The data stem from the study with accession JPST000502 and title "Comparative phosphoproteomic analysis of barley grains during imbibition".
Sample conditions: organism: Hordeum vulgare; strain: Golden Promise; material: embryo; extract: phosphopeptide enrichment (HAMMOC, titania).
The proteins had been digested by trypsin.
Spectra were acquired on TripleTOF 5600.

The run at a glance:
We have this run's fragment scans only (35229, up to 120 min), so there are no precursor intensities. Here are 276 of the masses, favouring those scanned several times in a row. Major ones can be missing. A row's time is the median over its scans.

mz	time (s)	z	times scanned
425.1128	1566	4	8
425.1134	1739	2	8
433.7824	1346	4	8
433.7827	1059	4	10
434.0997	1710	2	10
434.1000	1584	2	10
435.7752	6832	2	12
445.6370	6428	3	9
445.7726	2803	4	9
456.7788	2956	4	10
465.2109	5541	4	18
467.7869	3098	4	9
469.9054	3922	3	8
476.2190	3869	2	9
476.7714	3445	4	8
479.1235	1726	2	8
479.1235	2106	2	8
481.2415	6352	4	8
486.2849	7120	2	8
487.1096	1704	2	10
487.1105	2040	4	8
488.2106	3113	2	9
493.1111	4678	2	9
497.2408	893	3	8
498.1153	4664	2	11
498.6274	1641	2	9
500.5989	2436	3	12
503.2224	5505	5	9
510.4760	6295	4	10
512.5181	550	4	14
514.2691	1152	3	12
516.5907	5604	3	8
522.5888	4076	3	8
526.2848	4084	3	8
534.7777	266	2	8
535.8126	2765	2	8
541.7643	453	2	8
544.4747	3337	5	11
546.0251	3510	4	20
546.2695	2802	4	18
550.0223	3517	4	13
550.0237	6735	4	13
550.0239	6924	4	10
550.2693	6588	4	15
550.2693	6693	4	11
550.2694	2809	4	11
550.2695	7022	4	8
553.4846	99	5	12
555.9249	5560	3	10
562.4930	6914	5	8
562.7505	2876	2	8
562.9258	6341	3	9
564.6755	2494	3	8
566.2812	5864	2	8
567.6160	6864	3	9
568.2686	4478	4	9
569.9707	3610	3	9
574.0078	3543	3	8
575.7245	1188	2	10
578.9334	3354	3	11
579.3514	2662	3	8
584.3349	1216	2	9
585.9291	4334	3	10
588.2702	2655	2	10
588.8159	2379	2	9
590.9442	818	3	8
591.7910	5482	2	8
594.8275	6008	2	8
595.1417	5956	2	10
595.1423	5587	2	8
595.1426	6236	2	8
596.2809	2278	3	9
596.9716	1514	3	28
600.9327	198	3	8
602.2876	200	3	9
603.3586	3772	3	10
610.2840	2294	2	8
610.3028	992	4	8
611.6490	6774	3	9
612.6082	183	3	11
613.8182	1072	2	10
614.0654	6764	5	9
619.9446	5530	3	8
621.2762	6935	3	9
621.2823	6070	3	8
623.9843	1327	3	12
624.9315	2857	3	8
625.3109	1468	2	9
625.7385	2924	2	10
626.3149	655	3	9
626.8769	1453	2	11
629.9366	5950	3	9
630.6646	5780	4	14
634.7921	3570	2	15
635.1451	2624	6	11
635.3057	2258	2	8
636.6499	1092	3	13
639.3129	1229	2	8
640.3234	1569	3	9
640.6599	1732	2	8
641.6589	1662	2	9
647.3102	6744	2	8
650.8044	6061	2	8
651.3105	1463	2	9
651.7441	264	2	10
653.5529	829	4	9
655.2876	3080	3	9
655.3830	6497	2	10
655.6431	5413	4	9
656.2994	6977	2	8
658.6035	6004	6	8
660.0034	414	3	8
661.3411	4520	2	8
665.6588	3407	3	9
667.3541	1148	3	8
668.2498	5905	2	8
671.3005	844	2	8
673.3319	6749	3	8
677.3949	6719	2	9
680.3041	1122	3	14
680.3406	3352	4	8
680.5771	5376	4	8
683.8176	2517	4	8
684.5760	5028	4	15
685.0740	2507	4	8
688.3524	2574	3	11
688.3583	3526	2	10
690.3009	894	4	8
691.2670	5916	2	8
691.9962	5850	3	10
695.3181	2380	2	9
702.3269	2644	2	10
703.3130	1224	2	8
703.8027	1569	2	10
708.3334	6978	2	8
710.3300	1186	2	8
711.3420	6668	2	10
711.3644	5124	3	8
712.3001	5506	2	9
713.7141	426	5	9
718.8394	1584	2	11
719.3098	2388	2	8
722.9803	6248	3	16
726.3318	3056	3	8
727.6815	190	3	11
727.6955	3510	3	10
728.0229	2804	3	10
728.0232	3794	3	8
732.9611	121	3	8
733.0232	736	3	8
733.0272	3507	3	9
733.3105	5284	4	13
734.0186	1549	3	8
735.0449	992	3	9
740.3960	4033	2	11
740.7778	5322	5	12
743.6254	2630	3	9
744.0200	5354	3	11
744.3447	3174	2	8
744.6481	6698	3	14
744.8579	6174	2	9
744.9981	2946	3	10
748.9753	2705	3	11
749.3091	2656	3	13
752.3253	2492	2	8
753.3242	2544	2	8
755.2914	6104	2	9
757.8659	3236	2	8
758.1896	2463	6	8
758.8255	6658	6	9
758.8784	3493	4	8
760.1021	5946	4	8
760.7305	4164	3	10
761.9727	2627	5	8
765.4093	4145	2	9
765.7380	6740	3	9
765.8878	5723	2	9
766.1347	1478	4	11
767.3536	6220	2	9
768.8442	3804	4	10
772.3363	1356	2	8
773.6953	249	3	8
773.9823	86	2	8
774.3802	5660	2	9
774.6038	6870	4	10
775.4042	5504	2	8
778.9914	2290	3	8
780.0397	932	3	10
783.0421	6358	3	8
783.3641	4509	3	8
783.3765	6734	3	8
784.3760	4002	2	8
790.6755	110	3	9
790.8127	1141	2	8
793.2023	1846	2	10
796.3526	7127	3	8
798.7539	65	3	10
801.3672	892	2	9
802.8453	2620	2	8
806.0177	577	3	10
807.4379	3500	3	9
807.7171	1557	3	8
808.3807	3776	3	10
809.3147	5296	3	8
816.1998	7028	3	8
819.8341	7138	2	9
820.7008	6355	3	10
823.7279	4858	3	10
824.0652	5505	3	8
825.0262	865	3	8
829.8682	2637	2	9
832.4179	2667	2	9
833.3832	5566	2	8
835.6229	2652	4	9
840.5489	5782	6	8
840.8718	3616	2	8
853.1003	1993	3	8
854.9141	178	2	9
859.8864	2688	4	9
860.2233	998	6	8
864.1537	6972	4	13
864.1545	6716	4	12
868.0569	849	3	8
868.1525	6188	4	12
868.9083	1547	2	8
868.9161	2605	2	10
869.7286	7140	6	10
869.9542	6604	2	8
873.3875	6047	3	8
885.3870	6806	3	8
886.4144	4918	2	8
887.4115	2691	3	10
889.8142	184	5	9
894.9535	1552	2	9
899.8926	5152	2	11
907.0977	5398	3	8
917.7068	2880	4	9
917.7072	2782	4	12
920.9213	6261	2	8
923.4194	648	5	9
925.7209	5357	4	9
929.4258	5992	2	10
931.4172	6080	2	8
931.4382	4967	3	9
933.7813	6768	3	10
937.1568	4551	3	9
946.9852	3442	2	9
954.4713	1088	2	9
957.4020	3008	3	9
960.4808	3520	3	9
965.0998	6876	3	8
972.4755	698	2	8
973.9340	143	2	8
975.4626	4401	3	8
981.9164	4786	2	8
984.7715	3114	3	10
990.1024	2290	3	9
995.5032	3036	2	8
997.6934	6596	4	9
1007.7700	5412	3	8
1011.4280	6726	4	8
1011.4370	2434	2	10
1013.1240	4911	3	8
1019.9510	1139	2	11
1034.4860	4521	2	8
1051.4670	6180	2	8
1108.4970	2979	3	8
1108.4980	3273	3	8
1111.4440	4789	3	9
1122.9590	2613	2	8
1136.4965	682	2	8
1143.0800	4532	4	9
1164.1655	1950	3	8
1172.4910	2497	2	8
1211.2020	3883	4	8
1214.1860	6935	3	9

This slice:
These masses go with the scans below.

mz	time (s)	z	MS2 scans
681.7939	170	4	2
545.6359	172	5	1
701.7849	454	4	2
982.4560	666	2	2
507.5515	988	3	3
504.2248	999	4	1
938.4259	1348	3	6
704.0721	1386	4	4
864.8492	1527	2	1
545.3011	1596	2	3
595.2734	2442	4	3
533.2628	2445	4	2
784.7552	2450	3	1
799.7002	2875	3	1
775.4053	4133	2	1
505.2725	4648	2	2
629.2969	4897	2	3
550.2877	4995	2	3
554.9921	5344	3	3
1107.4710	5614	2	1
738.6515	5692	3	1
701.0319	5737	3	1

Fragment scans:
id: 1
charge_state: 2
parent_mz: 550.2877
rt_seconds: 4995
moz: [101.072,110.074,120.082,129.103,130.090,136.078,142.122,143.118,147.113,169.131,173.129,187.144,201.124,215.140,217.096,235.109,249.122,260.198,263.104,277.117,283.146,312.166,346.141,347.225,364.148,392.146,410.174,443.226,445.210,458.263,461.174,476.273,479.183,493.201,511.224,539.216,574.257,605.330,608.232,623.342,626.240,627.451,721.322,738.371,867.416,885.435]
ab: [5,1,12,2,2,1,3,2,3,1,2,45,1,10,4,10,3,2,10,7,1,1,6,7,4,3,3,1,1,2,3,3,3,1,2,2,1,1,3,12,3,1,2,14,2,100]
Matched peaks: 147.113 y1+ +K, 260.198 y2+ +I, 476.273 y4+ +ES, 623.342 y5+ +F, 738.371 y6+ +D, 885.435 y7+ +F, 443.226 y7++, 215.140 b2+ +TI, 129.103 y1-H2O+, 458.263 y4-H2O+, 605.330 y5-H2O+, 187.144 a2+, 173.129 int SI-CO, 201.124 int SI, 235.109 int FD-CO, 263.104 int FD, 277.117 int FE, 392.146 int DFE, 410.174 int FDF, 539.216 int FDFE, 120.082 Imm-F
Shortlist:
1. TIFDFESIK: confident

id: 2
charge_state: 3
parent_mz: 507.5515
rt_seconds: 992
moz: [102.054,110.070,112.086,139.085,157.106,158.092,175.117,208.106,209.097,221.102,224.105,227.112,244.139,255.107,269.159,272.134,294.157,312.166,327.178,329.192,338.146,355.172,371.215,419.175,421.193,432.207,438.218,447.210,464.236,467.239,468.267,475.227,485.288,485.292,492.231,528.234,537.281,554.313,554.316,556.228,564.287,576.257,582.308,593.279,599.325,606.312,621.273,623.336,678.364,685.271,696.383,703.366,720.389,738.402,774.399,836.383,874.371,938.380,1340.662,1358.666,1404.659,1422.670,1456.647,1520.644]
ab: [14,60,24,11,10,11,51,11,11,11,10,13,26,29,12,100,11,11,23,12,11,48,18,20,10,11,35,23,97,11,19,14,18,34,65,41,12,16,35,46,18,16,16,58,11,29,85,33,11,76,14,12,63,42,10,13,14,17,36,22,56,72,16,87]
Matched peaks: 175.117 y1+ +R, 485.292 y4+ +PGR, 836.383 y7+ +PSS[+79.9663], 272.134 b2+ +RD, 419.175 b3+ +M[+15.9949], 556.228 b4+ +H, 685.271 b5+ +E, 158.092 y1-NH3+, 371.215 y3-NH3+, 468.267 y4-NH3+, 554.316 y5-H3PO4+, 738.402 y7-H3PO4+, 255.107 b2-NH3+, 355.172 b3-CH4SO+, 492.231 b4-CH4SO+, 621.273 b5-CH4SO+, 938.380 b8-H3PO4+, 244.139 a2+, 528.234 a4+, 1520.644 prec+, 102.054 Imm-E, 110.070 Imm-H, 112.086 Imm-R-NH3
Shortlist:
1. RDM[+15.9949]HEPSS[+79.9663]PGRR: fairly confident
2. RDM[+15.9949]HEPS[+79.9663]SPGRR: doubtful
The doubt is over which residue is modified.

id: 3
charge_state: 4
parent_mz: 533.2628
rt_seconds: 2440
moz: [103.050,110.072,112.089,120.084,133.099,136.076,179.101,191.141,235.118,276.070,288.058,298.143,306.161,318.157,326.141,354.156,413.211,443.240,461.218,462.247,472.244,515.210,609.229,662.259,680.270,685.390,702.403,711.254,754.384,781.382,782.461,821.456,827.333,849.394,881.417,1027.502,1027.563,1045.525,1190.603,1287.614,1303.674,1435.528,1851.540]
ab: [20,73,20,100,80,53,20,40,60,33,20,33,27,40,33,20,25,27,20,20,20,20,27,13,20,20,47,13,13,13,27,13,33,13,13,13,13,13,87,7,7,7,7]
Matched peaks: 702.403 y6+, 1027.563 y9+ +STH, 1190.603 y10+ +Y, 1303.674 y11+ +I, 276.070 b2+ +DC[+57.0215], 609.229 b5+ +LYG, 680.270 b6+ +A, 827.333 b7+ +F, 685.390 y6-NH3+, 462.247 y8-NH3++, 662.259 b6-H2O+, 235.118 int HP, 110.072 Imm-H, 120.084 Imm-F, 136.076 Imm-Y
Shortlist:
1. DC[+57.0215]LYGAFIYSTHPHAHIK: fairly confident

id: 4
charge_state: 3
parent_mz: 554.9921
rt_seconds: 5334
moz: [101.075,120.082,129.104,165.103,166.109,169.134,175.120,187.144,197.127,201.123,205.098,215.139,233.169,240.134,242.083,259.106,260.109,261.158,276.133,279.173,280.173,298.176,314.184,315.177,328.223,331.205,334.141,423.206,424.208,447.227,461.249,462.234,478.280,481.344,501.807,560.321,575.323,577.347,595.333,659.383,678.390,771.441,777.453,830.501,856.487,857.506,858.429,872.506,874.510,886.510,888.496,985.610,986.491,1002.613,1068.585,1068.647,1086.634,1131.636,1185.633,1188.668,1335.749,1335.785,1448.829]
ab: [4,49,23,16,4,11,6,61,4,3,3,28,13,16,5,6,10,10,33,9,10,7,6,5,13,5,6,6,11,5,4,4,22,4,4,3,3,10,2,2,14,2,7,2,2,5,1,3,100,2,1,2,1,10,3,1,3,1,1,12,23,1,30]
Matched peaks: 175.120 y1+ +R, 331.205 y3+ +GV, 166.109 y3++, 478.280 y4+ +F, 577.347 y5+ +V, 678.390 y6+ +T, 777.453 y7+ +V, 874.510 y8+ +P, 1002.613 y9+ +K, 501.807 y9++, 1131.636 y10+ +E, 1188.668 y11+ +G, 1335.749 y12+ +F, 1448.829 y13+ +L, 215.139 b2+ +TL, 328.223 b3+ +L, 886.510 b8+, 1086.634 b10+ +VT, 314.184 y3-NH3+, 461.249 y4-NH3+, 560.321 y5-NH3+, 856.487 y8-H2O+, 197.127 b2-H2O+, 771.441 b7-H2O+, 187.144 a2+, 201.123 int VT, 205.098 int FG, 261.158 int LF, 298.176 int PVT, 334.141 int FGE, 447.227 int LFGE, 462.234 int FGEK, 120.082 Imm-F
Shortlist:
1. TLLFGEKPVTVFGVR: confident

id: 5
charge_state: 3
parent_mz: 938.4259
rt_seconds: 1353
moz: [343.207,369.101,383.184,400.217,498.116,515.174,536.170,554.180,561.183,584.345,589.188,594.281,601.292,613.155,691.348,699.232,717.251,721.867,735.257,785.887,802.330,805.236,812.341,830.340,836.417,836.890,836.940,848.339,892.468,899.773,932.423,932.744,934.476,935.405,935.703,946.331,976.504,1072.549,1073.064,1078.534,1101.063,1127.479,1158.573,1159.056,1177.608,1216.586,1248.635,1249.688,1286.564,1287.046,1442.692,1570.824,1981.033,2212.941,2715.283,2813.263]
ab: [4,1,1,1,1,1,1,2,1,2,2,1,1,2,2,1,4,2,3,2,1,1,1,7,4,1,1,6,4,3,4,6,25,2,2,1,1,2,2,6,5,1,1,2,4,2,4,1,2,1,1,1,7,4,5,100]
Matched peaks: 343.207 y3+ +PAR, 584.345 y5+ +QL, 892.468 y9+, 1078.534 y11+ +GE, 1177.608 y12+ +V, 1248.635 y13+ +A, 721.867 y15++ +GH, 785.887 y17++ +GA, 836.417 y18++ +T, 934.476 y20++ +PV, 1981.033 y21+ +L, 1072.549 y22++ +Y, 1101.063 y23++ +G, 1158.573 y24++ +D, 498.116 b5+, 613.155 b6+ +D, 946.331 b9+ +GYL, 515.174 b6-H3PO4+, 735.257 b8-H3PO4+, 848.339 b9-H3PO4+, 932.423 prec-H2O+++, 932.744 prec-NH3+++, 2813.263 prec+
Shortlist:
1. AGS[+79.9663]SDDGYLPVTGAGHAVGEGGGHQLPAR: tentative
2. AGSS[+79.9663]DDGYLPVTGAGHAVGEGGGHQLPAR: tentative
The doubt is over which residue is modified.

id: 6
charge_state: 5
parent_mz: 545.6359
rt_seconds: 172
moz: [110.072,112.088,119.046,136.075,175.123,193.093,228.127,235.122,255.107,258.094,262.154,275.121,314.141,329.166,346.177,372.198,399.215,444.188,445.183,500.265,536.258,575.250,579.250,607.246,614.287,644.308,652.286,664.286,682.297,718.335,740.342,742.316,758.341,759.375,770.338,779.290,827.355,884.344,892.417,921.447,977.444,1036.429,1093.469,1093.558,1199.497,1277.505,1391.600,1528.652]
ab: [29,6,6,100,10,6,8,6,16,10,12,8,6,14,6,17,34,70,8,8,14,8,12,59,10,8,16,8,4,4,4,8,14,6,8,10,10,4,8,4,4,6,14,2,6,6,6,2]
Matched peaks: 262.154 y2+ +SR, 399.215 y3+ +H, 536.258 y4+ +H, 652.286 y17+++, 444.188 b4+, 607.246 b5+ +Y, 884.344 b8+ +YGG, 1199.497 b11+ +SLD, 682.297 y5-NH3+, 255.107 b2-NH3+, 579.250 a5+, 110.072 Imm-H, 112.088 Imm-R-NH3, 136.075 Imm-Y
Shortlist:
1. DRGDYYGGSLDRGDYGDYYHHSR: fairly confident

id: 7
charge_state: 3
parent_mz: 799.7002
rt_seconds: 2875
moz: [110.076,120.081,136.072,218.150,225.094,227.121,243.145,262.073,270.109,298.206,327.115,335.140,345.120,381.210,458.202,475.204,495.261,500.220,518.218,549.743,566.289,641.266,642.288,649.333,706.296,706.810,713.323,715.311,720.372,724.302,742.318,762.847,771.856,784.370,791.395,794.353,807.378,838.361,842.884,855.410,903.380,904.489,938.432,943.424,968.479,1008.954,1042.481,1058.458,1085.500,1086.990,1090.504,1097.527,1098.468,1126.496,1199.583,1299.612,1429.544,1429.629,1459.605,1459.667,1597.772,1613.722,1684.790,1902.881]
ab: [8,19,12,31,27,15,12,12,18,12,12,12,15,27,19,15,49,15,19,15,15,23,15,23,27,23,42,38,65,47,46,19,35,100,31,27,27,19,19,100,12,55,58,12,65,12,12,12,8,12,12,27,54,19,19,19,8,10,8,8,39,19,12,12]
Matched peaks: 218.150 y2+ +AK, 381.210 y3+ +Y, 495.261 y4+ +N, 566.289 y5+ +A, 713.323 y6+ +M[+15.9949], 784.370 y7+ +A, 855.410 y8+ +A, 968.479 y9+ +L, 1097.527 y10+ +E, 1299.612 y12+ +TT, 1459.667 y13+ +C[+57.0215], 1086.990 y20++, 641.266 b6+, 742.318 b7+ +T, 938.432 b9+ +PV, 1098.468 b10+ +C[+57.0215], 549.743 b10++, 1429.629 b13+ +TTE, 715.311 b13++, 771.856 b14++ +L, 1613.722 b15+ +A, 807.378 b15++, 1684.790 b16+ +A, 842.884 b16++, 1008.954 b19++ +M[+15.9949]AN, 649.333 y6-CH4SO+, 720.372 y7-CH4SO+, 838.361 y8-NH3+, 904.489 y9-CH4SO+, 724.302 b7-H2O+, 706.296 b13-H2O++, 762.847 b14-H2O++, 270.109 int PGD, 120.081 Imm-F
Shortlist:
1. SHPGDFTPVC[+57.0215]TTELAAM[+15.9949]ANYAK: confident

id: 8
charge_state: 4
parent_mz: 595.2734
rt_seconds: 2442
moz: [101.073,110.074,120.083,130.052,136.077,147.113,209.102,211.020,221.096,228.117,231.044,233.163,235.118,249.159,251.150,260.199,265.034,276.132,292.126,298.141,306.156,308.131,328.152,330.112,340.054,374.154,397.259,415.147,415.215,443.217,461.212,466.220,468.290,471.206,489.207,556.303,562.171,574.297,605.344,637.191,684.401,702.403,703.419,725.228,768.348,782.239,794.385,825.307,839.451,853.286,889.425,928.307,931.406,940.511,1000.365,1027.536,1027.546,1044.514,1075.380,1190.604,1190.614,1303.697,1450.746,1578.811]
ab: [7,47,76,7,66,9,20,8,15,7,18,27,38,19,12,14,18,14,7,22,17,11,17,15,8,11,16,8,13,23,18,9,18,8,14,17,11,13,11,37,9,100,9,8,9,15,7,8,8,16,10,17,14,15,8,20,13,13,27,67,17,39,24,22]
Relative to scan 3, this peptide measures about 248.04 Da heavier. Shared peaks include that scan's y6+, y9+, y10+ and y11+. Moved by the same mass: that scan's b6+ to 928.307, b7+ to 1075.380.
Matched peaks: 147.113 y1+ +K, 260.199 y2+ +I, 397.259 y3+ +H, 468.290 y4+ +A, 605.344 y5+ +H, 702.403 y6+ +P, 839.451 y7+ +H, 940.511 y8+ +T, 1027.546 y9+ +S, 1190.604 y10+ +Y, 1303.697 y11+ +I, 1450.746 y12+ +F, 1578.811 y14+ +GA, 637.191 b3+ +DC[+305.0682]L, 928.307 b6+ +YGA, 1075.380 b7+ +F, 782.239 b4-H2O+, 209.102 int HA, 235.118 int HP, 251.150 int HI, 276.132 int GAF, 292.126 int YGA, 306.156 int PHA, 443.217 int HPHA, 489.207 int YSTH, 110.074 Imm-H, 120.083 Imm-F, 136.077 Imm-Y
Shortlist:
1. DC[+305.0682]LYGAFIYSTHPHAHIK: fairly confident

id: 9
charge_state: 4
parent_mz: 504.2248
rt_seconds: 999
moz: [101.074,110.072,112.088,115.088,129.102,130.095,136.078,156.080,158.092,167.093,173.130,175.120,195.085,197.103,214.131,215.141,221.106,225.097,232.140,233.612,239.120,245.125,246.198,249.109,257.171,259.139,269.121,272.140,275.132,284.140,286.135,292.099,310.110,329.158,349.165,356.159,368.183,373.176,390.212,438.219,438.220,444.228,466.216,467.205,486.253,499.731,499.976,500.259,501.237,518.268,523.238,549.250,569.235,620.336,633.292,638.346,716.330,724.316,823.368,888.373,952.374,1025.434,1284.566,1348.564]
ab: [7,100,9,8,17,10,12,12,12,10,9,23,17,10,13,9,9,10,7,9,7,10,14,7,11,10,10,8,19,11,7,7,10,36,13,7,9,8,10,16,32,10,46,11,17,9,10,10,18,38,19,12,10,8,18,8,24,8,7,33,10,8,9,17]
Matched peaks: 175.120 y1+ +R, 390.212 y3+ +NT, 518.268 y4+ +Q, 633.292 y5+ +D, 952.374 y8+ +GDM[+15.9949], 1348.564 y12+, 724.316 y13++ +V, 214.131 b2+ +GR, 329.158 b3+ +D, 466.216 b4+ +H, 233.612 b4++, 284.140 b5++ +T, 158.092 y1-NH3+, 259.139 y2-NH3+, 373.176 y3-NH3+, 500.259 y4-H2O+, 501.237 y4-NH3+, 716.330 y6-CH4SO+, 1284.566 y12-CH4SO+, 197.103 b2-NH3+, 225.097 b4-NH3++, 549.250 b5-H2O+, 275.132 b5-H2O++, 368.183 b7-H2O++, 523.238 b10-NH3++, 438.220 a4+, 499.731 prec-H2O++++, 499.976 prec-NH3++++, 110.072 Imm-H, 112.088 Imm-R-NH3
Shortlist:
1. GRDHTVSATHGDM[+15.9949]DQNTR: confident

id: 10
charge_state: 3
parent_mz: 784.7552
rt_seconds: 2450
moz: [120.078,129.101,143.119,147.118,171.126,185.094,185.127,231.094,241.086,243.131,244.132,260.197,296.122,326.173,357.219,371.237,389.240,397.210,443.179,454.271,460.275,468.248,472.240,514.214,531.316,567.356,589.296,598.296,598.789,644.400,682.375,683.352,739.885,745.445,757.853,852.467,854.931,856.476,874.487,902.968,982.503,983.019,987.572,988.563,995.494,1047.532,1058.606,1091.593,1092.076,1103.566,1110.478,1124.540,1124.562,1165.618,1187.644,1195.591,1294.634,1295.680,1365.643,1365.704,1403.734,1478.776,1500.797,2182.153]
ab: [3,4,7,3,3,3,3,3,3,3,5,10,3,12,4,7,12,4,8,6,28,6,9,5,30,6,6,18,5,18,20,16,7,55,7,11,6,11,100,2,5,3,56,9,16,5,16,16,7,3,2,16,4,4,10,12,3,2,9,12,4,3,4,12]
Matched peaks: 260.197 y2+ +LK, 389.240 y3+ +E, 460.275 y4+ +A, 531.316 y5+ +A, 644.400 y6+ +L, 745.445 y7+ +T, 874.487 y8+ +E, 987.572 y9+ +I, 1058.606 y10+ +A, 1187.644 y11+ +E, 1403.734 y13+ +SE, 1500.797 y14+ +P, 2182.153 y20+, 1091.593 y20++, 852.467 b8+, 1165.618 b11+ +PSE, 1294.634 b12+ +E, 1365.704 b13+ +A, 683.352 b13++, 1478.776 b14+ +I, 739.885 b14++, 854.931 b16++ +ET, 982.503 b19++ +LAA, 1103.566 b21++ +EL, 129.101 y1-H2O+, 856.476 y8-H2O+, 902.968 b17-NH3++, 143.119 a2+, 185.094 int PS, 185.127 int AI, 326.173 int PLD, 443.179 int PSEE, 472.240 int DKLD, 514.214 int PSEEA, 682.375 int PLDKLD
Shortlist:
1. GLPLDKLDPSEEAIETLAAELK: confident

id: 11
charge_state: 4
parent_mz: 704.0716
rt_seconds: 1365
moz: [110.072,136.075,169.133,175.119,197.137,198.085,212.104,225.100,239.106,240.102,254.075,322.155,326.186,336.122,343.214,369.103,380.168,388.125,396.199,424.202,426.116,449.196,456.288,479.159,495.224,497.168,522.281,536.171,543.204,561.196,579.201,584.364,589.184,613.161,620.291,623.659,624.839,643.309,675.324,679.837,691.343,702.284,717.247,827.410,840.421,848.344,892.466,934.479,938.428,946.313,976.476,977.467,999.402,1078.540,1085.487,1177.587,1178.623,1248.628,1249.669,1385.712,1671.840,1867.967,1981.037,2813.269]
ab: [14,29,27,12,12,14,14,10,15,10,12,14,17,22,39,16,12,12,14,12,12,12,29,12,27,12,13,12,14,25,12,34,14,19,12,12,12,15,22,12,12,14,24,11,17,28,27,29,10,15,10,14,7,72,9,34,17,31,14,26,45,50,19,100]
Matched peaks: 175.119 y1+ +R, 343.214 y3+ +PA, 456.288 y4+ +L, 892.466 y9+, 1078.540 y11+ +GE, 1177.587 y12+ +V, 1248.628 y13+ +A, 1385.712 y14+ +H, 1671.840 y18+, 1867.967 y20+ +PV, 934.479 y20++, 1981.037 y21+ +L, 613.161 b6+, 946.313 b9+ +GYL, 326.186 y3-NH3+, 827.410 y18-H2O++, 198.085 b3-H3PO4+, 848.344 b9-H3PO4+, 938.428 prec+++, 2813.269 prec+, 380.168 int GGHQ, 110.072 Imm-H, 136.075 Imm-Y
Shortlist:
1. AGS[+79.9663]SDDGYLPVTGAGHAVGEGGGHQLPAR: tentative
2. AGSS[+79.9663]DDGYLPVTGAGHAVGEGGGHQLPAR: doubtful
The doubt is over which residue is modified.

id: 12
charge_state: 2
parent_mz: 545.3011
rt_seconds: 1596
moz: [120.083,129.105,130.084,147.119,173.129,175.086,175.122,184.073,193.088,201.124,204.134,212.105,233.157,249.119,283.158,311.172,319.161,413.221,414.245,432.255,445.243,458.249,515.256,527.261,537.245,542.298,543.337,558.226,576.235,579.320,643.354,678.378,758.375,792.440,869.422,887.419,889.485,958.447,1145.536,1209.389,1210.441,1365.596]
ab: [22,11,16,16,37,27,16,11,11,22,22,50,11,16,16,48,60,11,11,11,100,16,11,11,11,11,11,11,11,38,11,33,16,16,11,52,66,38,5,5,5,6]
Matched peaks: 204.134 y2+ +GK, 319.161 y3+ +N[+0.9840], 579.320 y5+ +FI, 678.378 y6+ +V, 792.440 y7+ +N, 889.485 y8+ +P, 445.243 y8++, 201.124 b2+ +TV, 130.084 y1-NH3+, 173.129 a2+, 212.105 int PN, 311.172 int VPN, 120.083 Imm-F
Shortlist:
1. TVPNVFIN[+0.9840]GK: confident

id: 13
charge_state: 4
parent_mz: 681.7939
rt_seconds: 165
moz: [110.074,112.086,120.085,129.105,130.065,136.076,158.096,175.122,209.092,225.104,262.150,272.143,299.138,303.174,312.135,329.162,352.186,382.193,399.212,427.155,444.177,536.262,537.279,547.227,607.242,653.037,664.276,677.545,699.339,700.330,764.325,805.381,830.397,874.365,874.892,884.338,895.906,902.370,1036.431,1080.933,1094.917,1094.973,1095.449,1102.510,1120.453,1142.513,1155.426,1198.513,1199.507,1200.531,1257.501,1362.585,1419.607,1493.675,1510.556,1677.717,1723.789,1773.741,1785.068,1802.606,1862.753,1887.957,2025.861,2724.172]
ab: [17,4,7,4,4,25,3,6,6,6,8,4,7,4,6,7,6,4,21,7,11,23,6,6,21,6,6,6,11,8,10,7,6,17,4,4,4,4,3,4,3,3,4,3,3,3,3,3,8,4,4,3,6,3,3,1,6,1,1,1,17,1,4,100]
Same neutral mass as scan 6, at another charge and at about the same time. Shared peaks include scan 6's b4+, b5+, b8+, b11+, y2+, y3+ and y4+.
Matched peaks: 175.122 y1+ +R, 262.150 y2+ +S, 399.212 y3+ +H, 536.262 y4+ +H, 699.339 y5+ +Y, 1198.513 y20++, 653.037 y22++++ +RG, 329.162 b3+ +DRG, 444.177 b4+ +D, 607.242 b5+ +Y, 884.338 b8+ +YGG, 1199.507 b11+ +SLD, 764.325 b14++ +RGD, 874.365 b16++ +YG, 1862.753 b17+ +D, 2025.861 b18+ +Y, 312.135 b3-NH3+, 427.155 b4-NH3+, 677.545 prec-NH3++++, 110.074 Imm-H, 112.086 Imm-R-NH3, 136.076 Imm-Y
Shortlist:
1. DRGDYYGGSLDRGDYGDYYHHSR: confident

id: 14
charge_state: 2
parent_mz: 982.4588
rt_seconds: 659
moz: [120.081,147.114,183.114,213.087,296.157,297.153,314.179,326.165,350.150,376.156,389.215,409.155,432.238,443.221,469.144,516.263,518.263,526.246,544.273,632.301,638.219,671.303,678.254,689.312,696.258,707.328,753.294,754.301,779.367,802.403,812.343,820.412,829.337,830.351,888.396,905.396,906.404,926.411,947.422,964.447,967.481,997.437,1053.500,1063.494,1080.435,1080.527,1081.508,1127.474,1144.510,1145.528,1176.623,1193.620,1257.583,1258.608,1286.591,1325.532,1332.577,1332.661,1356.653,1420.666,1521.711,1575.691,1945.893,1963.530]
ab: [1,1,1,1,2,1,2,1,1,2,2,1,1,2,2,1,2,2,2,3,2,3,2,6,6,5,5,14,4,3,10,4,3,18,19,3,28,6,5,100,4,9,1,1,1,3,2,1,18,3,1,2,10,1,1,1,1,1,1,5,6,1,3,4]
Matched peaks: 147.114 y1+ +K, 389.215 y3+ +NQ, 518.263 y4+ +E, 632.301 y5+ +N, 779.367 y6+ +F, 926.411 y7+ +M[+15.9949], 997.437 y8+ +A, 1144.510 y9+ +F, 1257.583 y10+ +I, 1420.666 y11+ +Y, 1521.711 y12+ +T, 443.221 b4+, 707.328 b6+ +TY, 820.412 b7+ +I, 967.481 b8+ +F, 1575.691 b13+, 1127.474 y9-NH3+, 296.157 b3-H2O+, 526.246 b5-H2O+, 689.312 b6-H2O+, 802.403 b7-H2O+, 409.155 int M[+15.9949]FN, 120.081 Imm-F
Shortlist:
1. EALETYIFAM[+15.9949]FNENQK: confident

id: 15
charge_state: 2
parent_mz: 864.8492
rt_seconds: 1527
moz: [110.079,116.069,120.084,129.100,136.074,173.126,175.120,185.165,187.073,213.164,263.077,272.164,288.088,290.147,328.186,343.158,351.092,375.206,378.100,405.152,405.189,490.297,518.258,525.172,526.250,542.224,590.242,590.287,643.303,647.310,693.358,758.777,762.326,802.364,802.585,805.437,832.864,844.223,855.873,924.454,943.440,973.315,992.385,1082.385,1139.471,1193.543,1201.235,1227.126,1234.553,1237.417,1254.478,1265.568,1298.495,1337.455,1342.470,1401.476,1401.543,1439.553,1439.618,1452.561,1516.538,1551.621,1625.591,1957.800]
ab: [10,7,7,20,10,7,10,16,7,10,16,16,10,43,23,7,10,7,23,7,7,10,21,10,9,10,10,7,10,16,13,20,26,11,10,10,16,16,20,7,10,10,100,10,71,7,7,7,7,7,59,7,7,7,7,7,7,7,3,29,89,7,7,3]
Matched peaks: 175.120 y1+ +R, 290.147 y2+ +D, 518.258 y4+ +LD, 647.310 y5+ +E, 762.326 y6+ +D, 992.385 y8+ +DD, 1254.478 y10+ +DF, 1516.538 y12+ +DM[+15.9949], 758.777 y12++, 328.186 b3+ +IVD, 590.242 b5+ +M[+15.9949]D, 1082.385 b9+, 1439.553 b12+ +ELD, 526.250 b5-CH4SO+, 185.165 a2+, 378.100 int DM[+15.9949]D
Shortlist:
1. IVDM[+15.9949]DFDDDELDDR: confident

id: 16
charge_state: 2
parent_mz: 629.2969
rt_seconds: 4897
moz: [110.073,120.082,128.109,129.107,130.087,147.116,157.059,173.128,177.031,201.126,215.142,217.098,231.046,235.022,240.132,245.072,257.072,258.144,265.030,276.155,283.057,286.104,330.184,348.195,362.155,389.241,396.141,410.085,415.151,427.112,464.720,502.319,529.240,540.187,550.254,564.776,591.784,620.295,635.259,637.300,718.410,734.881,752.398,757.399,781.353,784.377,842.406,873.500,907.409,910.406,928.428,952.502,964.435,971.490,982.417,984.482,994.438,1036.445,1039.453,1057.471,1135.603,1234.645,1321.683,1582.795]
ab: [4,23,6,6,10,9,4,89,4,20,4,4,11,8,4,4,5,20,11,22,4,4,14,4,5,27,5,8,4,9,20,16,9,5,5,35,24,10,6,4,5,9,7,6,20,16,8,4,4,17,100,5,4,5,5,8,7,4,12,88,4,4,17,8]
Matched peaks: 276.155 y2+ +EK, 389.241 y3+ +I, 502.319 y4+ +I, 910.406 y5+ +C[+305.0682], 1057.471 y6+ +F, 529.240 y6++, 201.126 b2+ +SI, 348.195 b3+ +F, 130.087 y1-NH3+, 258.144 y2-H2O+, 1039.453 y6-H2O+, 330.184 b3-H2O+, 964.435 b6-H2O+, 173.128 a2+, 620.295 prec-H2O++, 635.259 int C[+305.0682]II, 120.082 Imm-F
Shortlist:
1. SIFC[+305.0682]IIEK: tentative
2. SIFC[+305.0682]ILEK: tentative
The sequence fits with Ile and with Leu.

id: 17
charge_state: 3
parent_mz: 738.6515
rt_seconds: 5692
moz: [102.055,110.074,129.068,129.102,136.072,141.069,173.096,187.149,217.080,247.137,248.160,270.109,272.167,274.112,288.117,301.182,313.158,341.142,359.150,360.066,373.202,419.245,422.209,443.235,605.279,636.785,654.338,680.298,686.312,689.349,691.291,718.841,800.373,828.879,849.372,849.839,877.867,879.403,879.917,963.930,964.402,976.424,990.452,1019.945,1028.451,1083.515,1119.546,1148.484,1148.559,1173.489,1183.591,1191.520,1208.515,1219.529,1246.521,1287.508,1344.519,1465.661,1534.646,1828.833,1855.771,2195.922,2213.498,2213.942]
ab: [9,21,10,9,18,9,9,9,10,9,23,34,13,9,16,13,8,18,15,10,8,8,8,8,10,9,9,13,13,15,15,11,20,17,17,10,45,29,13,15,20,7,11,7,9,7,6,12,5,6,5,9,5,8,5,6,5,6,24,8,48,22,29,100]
Matched peaks: 248.160 y2+ +TK, 1534.646 y13+, 849.372 y14++ +Y, 877.867 y15++ +G, 1855.771 y16+ +T, 963.930 y17++ +A, 1028.451 y18++ +E, 288.117 b3+ +ASE, 359.150 b4+ +A, 680.298 b7+ +TGY, 129.102 y1-H2O+, 1173.489 y10-NH3+, 718.841 y13-H3PO4++, 800.373 y14-H3PO4++, 828.879 y15-H3PO4++, 879.403 y16-H3PO4++, 1828.833 y17-H3PO4+, 270.109 b3-H2O+, 341.142 b4-H2O+, 102.055 Imm-E
Shortlist:
1. ASEATGYTQDRAS[+79.9663]DAAQYTK: leaning
2. ASEATGYT[+79.9663]QDRASDAAQYTK: doubtful
The doubt is over which residue is modified.

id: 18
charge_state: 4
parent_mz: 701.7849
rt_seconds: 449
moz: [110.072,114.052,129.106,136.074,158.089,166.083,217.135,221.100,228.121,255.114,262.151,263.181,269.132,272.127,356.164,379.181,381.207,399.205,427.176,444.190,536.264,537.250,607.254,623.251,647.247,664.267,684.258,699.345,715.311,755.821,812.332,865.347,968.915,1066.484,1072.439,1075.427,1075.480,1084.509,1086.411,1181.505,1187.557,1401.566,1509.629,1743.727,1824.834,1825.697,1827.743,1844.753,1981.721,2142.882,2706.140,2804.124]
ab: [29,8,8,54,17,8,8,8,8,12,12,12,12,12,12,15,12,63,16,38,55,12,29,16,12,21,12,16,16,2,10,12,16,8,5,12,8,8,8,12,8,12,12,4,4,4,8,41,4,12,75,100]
Against scan 13, this peptide measures about 79.96 Da heavier. The peaks in common include that scan's b5+, y2+, y3+, y4+ and y5+.
Matched peaks: 262.151 y2+ +SR, 399.205 y3+ +H, 536.264 y4+ +H, 699.345 y5+ +Y, 444.190 b4+, 607.254 b5+ +Y, 381.207 y3-H2O+, 812.332 y13-NH3++, 968.915 y17-H3PO4++, 255.114 b2-NH3+, 1066.484 b10-H3PO4+, 1181.505 b11-H3PO4+, 1509.629 b14-H3PO4+, 865.347 b16-H3PO4++, 1844.753 b17-H3PO4+, 2804.124 prec+, 110.072 Imm-H, 136.074 Imm-Y
Shortlist:
1. DRGDYYGGS[+79.9663]LDRGDYGDYYHHSR: fairly confident

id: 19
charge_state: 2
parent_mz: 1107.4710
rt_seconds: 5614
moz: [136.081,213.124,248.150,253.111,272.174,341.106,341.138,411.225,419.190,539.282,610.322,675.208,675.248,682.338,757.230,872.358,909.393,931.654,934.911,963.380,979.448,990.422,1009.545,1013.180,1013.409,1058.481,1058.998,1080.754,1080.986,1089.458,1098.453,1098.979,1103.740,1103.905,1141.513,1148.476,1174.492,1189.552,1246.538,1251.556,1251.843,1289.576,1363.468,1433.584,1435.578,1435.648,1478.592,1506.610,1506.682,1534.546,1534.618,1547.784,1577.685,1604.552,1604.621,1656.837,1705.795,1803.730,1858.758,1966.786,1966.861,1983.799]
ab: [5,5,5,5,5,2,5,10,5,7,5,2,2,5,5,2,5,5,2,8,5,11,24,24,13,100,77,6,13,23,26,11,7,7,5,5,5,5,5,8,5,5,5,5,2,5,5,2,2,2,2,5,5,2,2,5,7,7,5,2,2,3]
Matched peaks: 411.225 y3+ +YTK, 539.282 y4+ +Q, 610.322 y5+ +A, 963.380 y8+ +S[+79.9663]DA, 1433.584 y12+, 909.393 b9+, 1251.556 b12+ +DRA, 1604.621 b15+ +S[+79.9663]DA, 1803.730 b17+ +AQ, 1966.786 b18+ +Y, 979.448 y18-H3PO4++, 1577.685 b16-H3PO4+, 934.911 b18-H3PO4++, 1058.481 prec-H3PO4++, 1098.453 prec-H2O++
Shortlist:
1. ASEATGYTQDRAS[+79.9663]DAAQYTK: fairly confident

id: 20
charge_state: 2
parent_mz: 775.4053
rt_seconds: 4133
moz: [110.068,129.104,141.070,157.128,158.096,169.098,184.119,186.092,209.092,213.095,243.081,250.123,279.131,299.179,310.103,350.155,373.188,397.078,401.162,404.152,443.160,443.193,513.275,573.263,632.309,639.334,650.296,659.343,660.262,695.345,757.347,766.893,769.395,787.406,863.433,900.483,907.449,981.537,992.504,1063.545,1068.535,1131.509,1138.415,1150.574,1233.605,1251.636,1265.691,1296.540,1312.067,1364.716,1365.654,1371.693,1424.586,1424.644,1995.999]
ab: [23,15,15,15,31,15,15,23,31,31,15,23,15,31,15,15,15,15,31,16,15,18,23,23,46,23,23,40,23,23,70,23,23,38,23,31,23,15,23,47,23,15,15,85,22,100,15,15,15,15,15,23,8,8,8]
Matched peaks: 659.343 y5+, 787.406 y6+ +Q, 900.483 y7+ +L, 1063.545 y8+ +Y, 1150.574 y9+ +S, 1251.636 y10+ +T, 1364.716 y11+ +I, 513.275 y4-NH3+, 769.395 y6-H2O+, 1233.605 y10-H2O+, 632.309 b6-H2O+, 1131.509 b10-NH3+, 766.893 prec-NH3++
Shortlist:
1. NAITSYLQEQNIR: confident

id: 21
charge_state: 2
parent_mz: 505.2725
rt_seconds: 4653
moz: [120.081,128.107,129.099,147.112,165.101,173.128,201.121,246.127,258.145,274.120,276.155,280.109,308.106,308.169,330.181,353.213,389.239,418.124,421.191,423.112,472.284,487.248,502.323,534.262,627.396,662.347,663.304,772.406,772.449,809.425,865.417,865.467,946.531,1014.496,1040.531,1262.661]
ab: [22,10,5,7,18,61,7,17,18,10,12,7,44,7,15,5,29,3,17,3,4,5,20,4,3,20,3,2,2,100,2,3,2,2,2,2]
Matched peaks: 147.112 y1+ +K, 276.155 y2+ +E, 389.239 y3+ +L, 502.323 y4+ +I, 662.347 y5+ +C[+57.0215], 809.425 y6+ +F, 201.121 b2+ +SI, 258.145 y2-H2O+, 330.181 b3-H2O+, 173.128 a2+, 246.127 int C[+57.0215]I-CO, 274.120 int C[+57.0215]I, 280.109 int FC[+57.0215]-CO, 308.106 int FC[+57.0215], 421.191 int IFC[+57.0215], 120.081 Imm-F
Shortlist:
1. SIFC[+57.0215]ILEK: confident

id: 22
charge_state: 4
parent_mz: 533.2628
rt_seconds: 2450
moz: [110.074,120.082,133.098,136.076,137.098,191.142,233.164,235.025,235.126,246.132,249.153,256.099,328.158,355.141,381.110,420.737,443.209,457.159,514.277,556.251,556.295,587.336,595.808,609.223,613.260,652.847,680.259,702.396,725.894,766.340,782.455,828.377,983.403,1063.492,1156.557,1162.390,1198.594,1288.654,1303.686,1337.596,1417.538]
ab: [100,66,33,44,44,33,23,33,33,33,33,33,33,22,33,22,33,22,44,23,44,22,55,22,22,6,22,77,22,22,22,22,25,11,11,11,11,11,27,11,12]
Same precursor as scan 3 and at about the same time. The peaks in common include that scan's b5+, b6+, y6+ and y11+.
Matched peaks: 702.396 y6+, 514.277 y9++ +STH, 595.808 y10++ +Y, 1303.686 y11+ +I, 725.894 y12++ +F, 609.223 b5+, 680.259 b6+ +A, 556.295 int PHAHI, 110.074 Imm-H, 120.082 Imm-F, 136.076 Imm-Y
Shortlist:
1. DC[+57.0215]LYGAFIYSTHPHAHIK: fairly confident

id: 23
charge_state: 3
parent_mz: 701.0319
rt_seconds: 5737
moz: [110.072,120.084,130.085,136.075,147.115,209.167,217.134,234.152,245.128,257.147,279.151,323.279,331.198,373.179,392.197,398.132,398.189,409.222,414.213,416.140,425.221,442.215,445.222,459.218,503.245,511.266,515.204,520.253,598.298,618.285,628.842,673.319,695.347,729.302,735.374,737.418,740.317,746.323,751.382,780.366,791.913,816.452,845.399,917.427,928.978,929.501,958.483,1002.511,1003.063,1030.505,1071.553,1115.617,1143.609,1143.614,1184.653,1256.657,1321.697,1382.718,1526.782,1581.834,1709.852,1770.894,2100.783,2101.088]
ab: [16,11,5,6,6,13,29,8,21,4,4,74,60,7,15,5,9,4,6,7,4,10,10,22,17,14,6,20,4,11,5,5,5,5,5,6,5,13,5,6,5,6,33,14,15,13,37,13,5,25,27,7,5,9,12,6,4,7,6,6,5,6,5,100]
Matched peaks: 147.115 y1+ +K, 331.198 y3+ +PS, 503.245 y5+ +GD, 618.285 y6+ +D, 746.323 y7+ +Q, 845.399 y8+ +V, 958.483 y9+ +I, 1071.553 y10+ +I, 1184.653 y11+ +L, 1321.697 y12+ +H, 1581.834 y14+ +PY, 1709.852 y15+ +Q, 928.978 y16++ +F, 1002.511 y17++ +F, 245.128 b2+ +PF, 392.197 b3+ +F, 520.253 b4+ +Q, 780.366 b6+ +PY, 917.427 b7+ +H, 459.218 b7++, 1030.505 b8+ +L, 1143.609 b9+ +I, 628.842 b10++ +I, 1770.894 b15+, 130.085 y1-NH3+, 729.302 y7-NH3+, 217.134 a2+, 695.347 prec-NH3+++, 414.213 int YHL, 416.140 int QDGD, 511.266 int PYHL, 110.072 Imm-H, 120.084 Imm-F, 136.075 Imm-Y
Shortlist:
1. PFFQPYHLIIVQDGDPSK: confident

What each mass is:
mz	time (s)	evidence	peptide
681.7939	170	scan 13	DRGDYYGGSLDRGDYGDYYHHSR
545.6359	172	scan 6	DRGDYYGGSLDRGDYGDYYHHSR
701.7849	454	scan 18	DRGDYYGGS[+79.9663]LDRGDYGDYYHHSR
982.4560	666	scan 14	EALETYIFAM[+15.9949]FNENQK
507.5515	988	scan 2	RDM[+15.9949]HEPSS[+79.9663]PGRR (site uncertain)
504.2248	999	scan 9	GRDHTVSATHGDM[+15.9949]DQNTR
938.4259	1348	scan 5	AGS[+79.9663]SDDGYLPVTGAGHAVGEGGGHQLPAR (site uncertain)
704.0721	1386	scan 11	AGS[+79.9663]SDDGYLPVTGAGHAVGEGGGHQLPAR (site uncertain)
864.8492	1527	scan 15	IVDM[+15.9949]DFDDDELDDR
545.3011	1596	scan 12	TVPNVFIN[+0.9840]GK
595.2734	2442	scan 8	DC[+305.0682]LYGAFIYSTHPHAHIK
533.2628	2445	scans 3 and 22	DC[+57.0215]LYGAFIYSTHPHAHIK
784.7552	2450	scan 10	GLPLDKLDPSEEAIETLAAELK
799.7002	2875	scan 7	SHPGDFTPVC[+57.0215]TTELAAM[+15.9949]ANYAK
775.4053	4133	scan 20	NAITSYLQEQNIR
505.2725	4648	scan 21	SIFC[+57.0215]ILEK
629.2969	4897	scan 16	SIFC[+305.0682]IIEK (I or L uncertain)
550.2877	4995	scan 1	TIFDFESIK
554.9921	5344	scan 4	TLLFGEKPVTVFGVR
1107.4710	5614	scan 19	ASEATGYTQDRAS[+79.9663]DAAQYTK
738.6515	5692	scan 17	ASEATGYTQDRAS[+79.9663]DAAQYTK (site uncertain)
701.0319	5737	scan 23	PFFQPYHLIIVQDGDPSK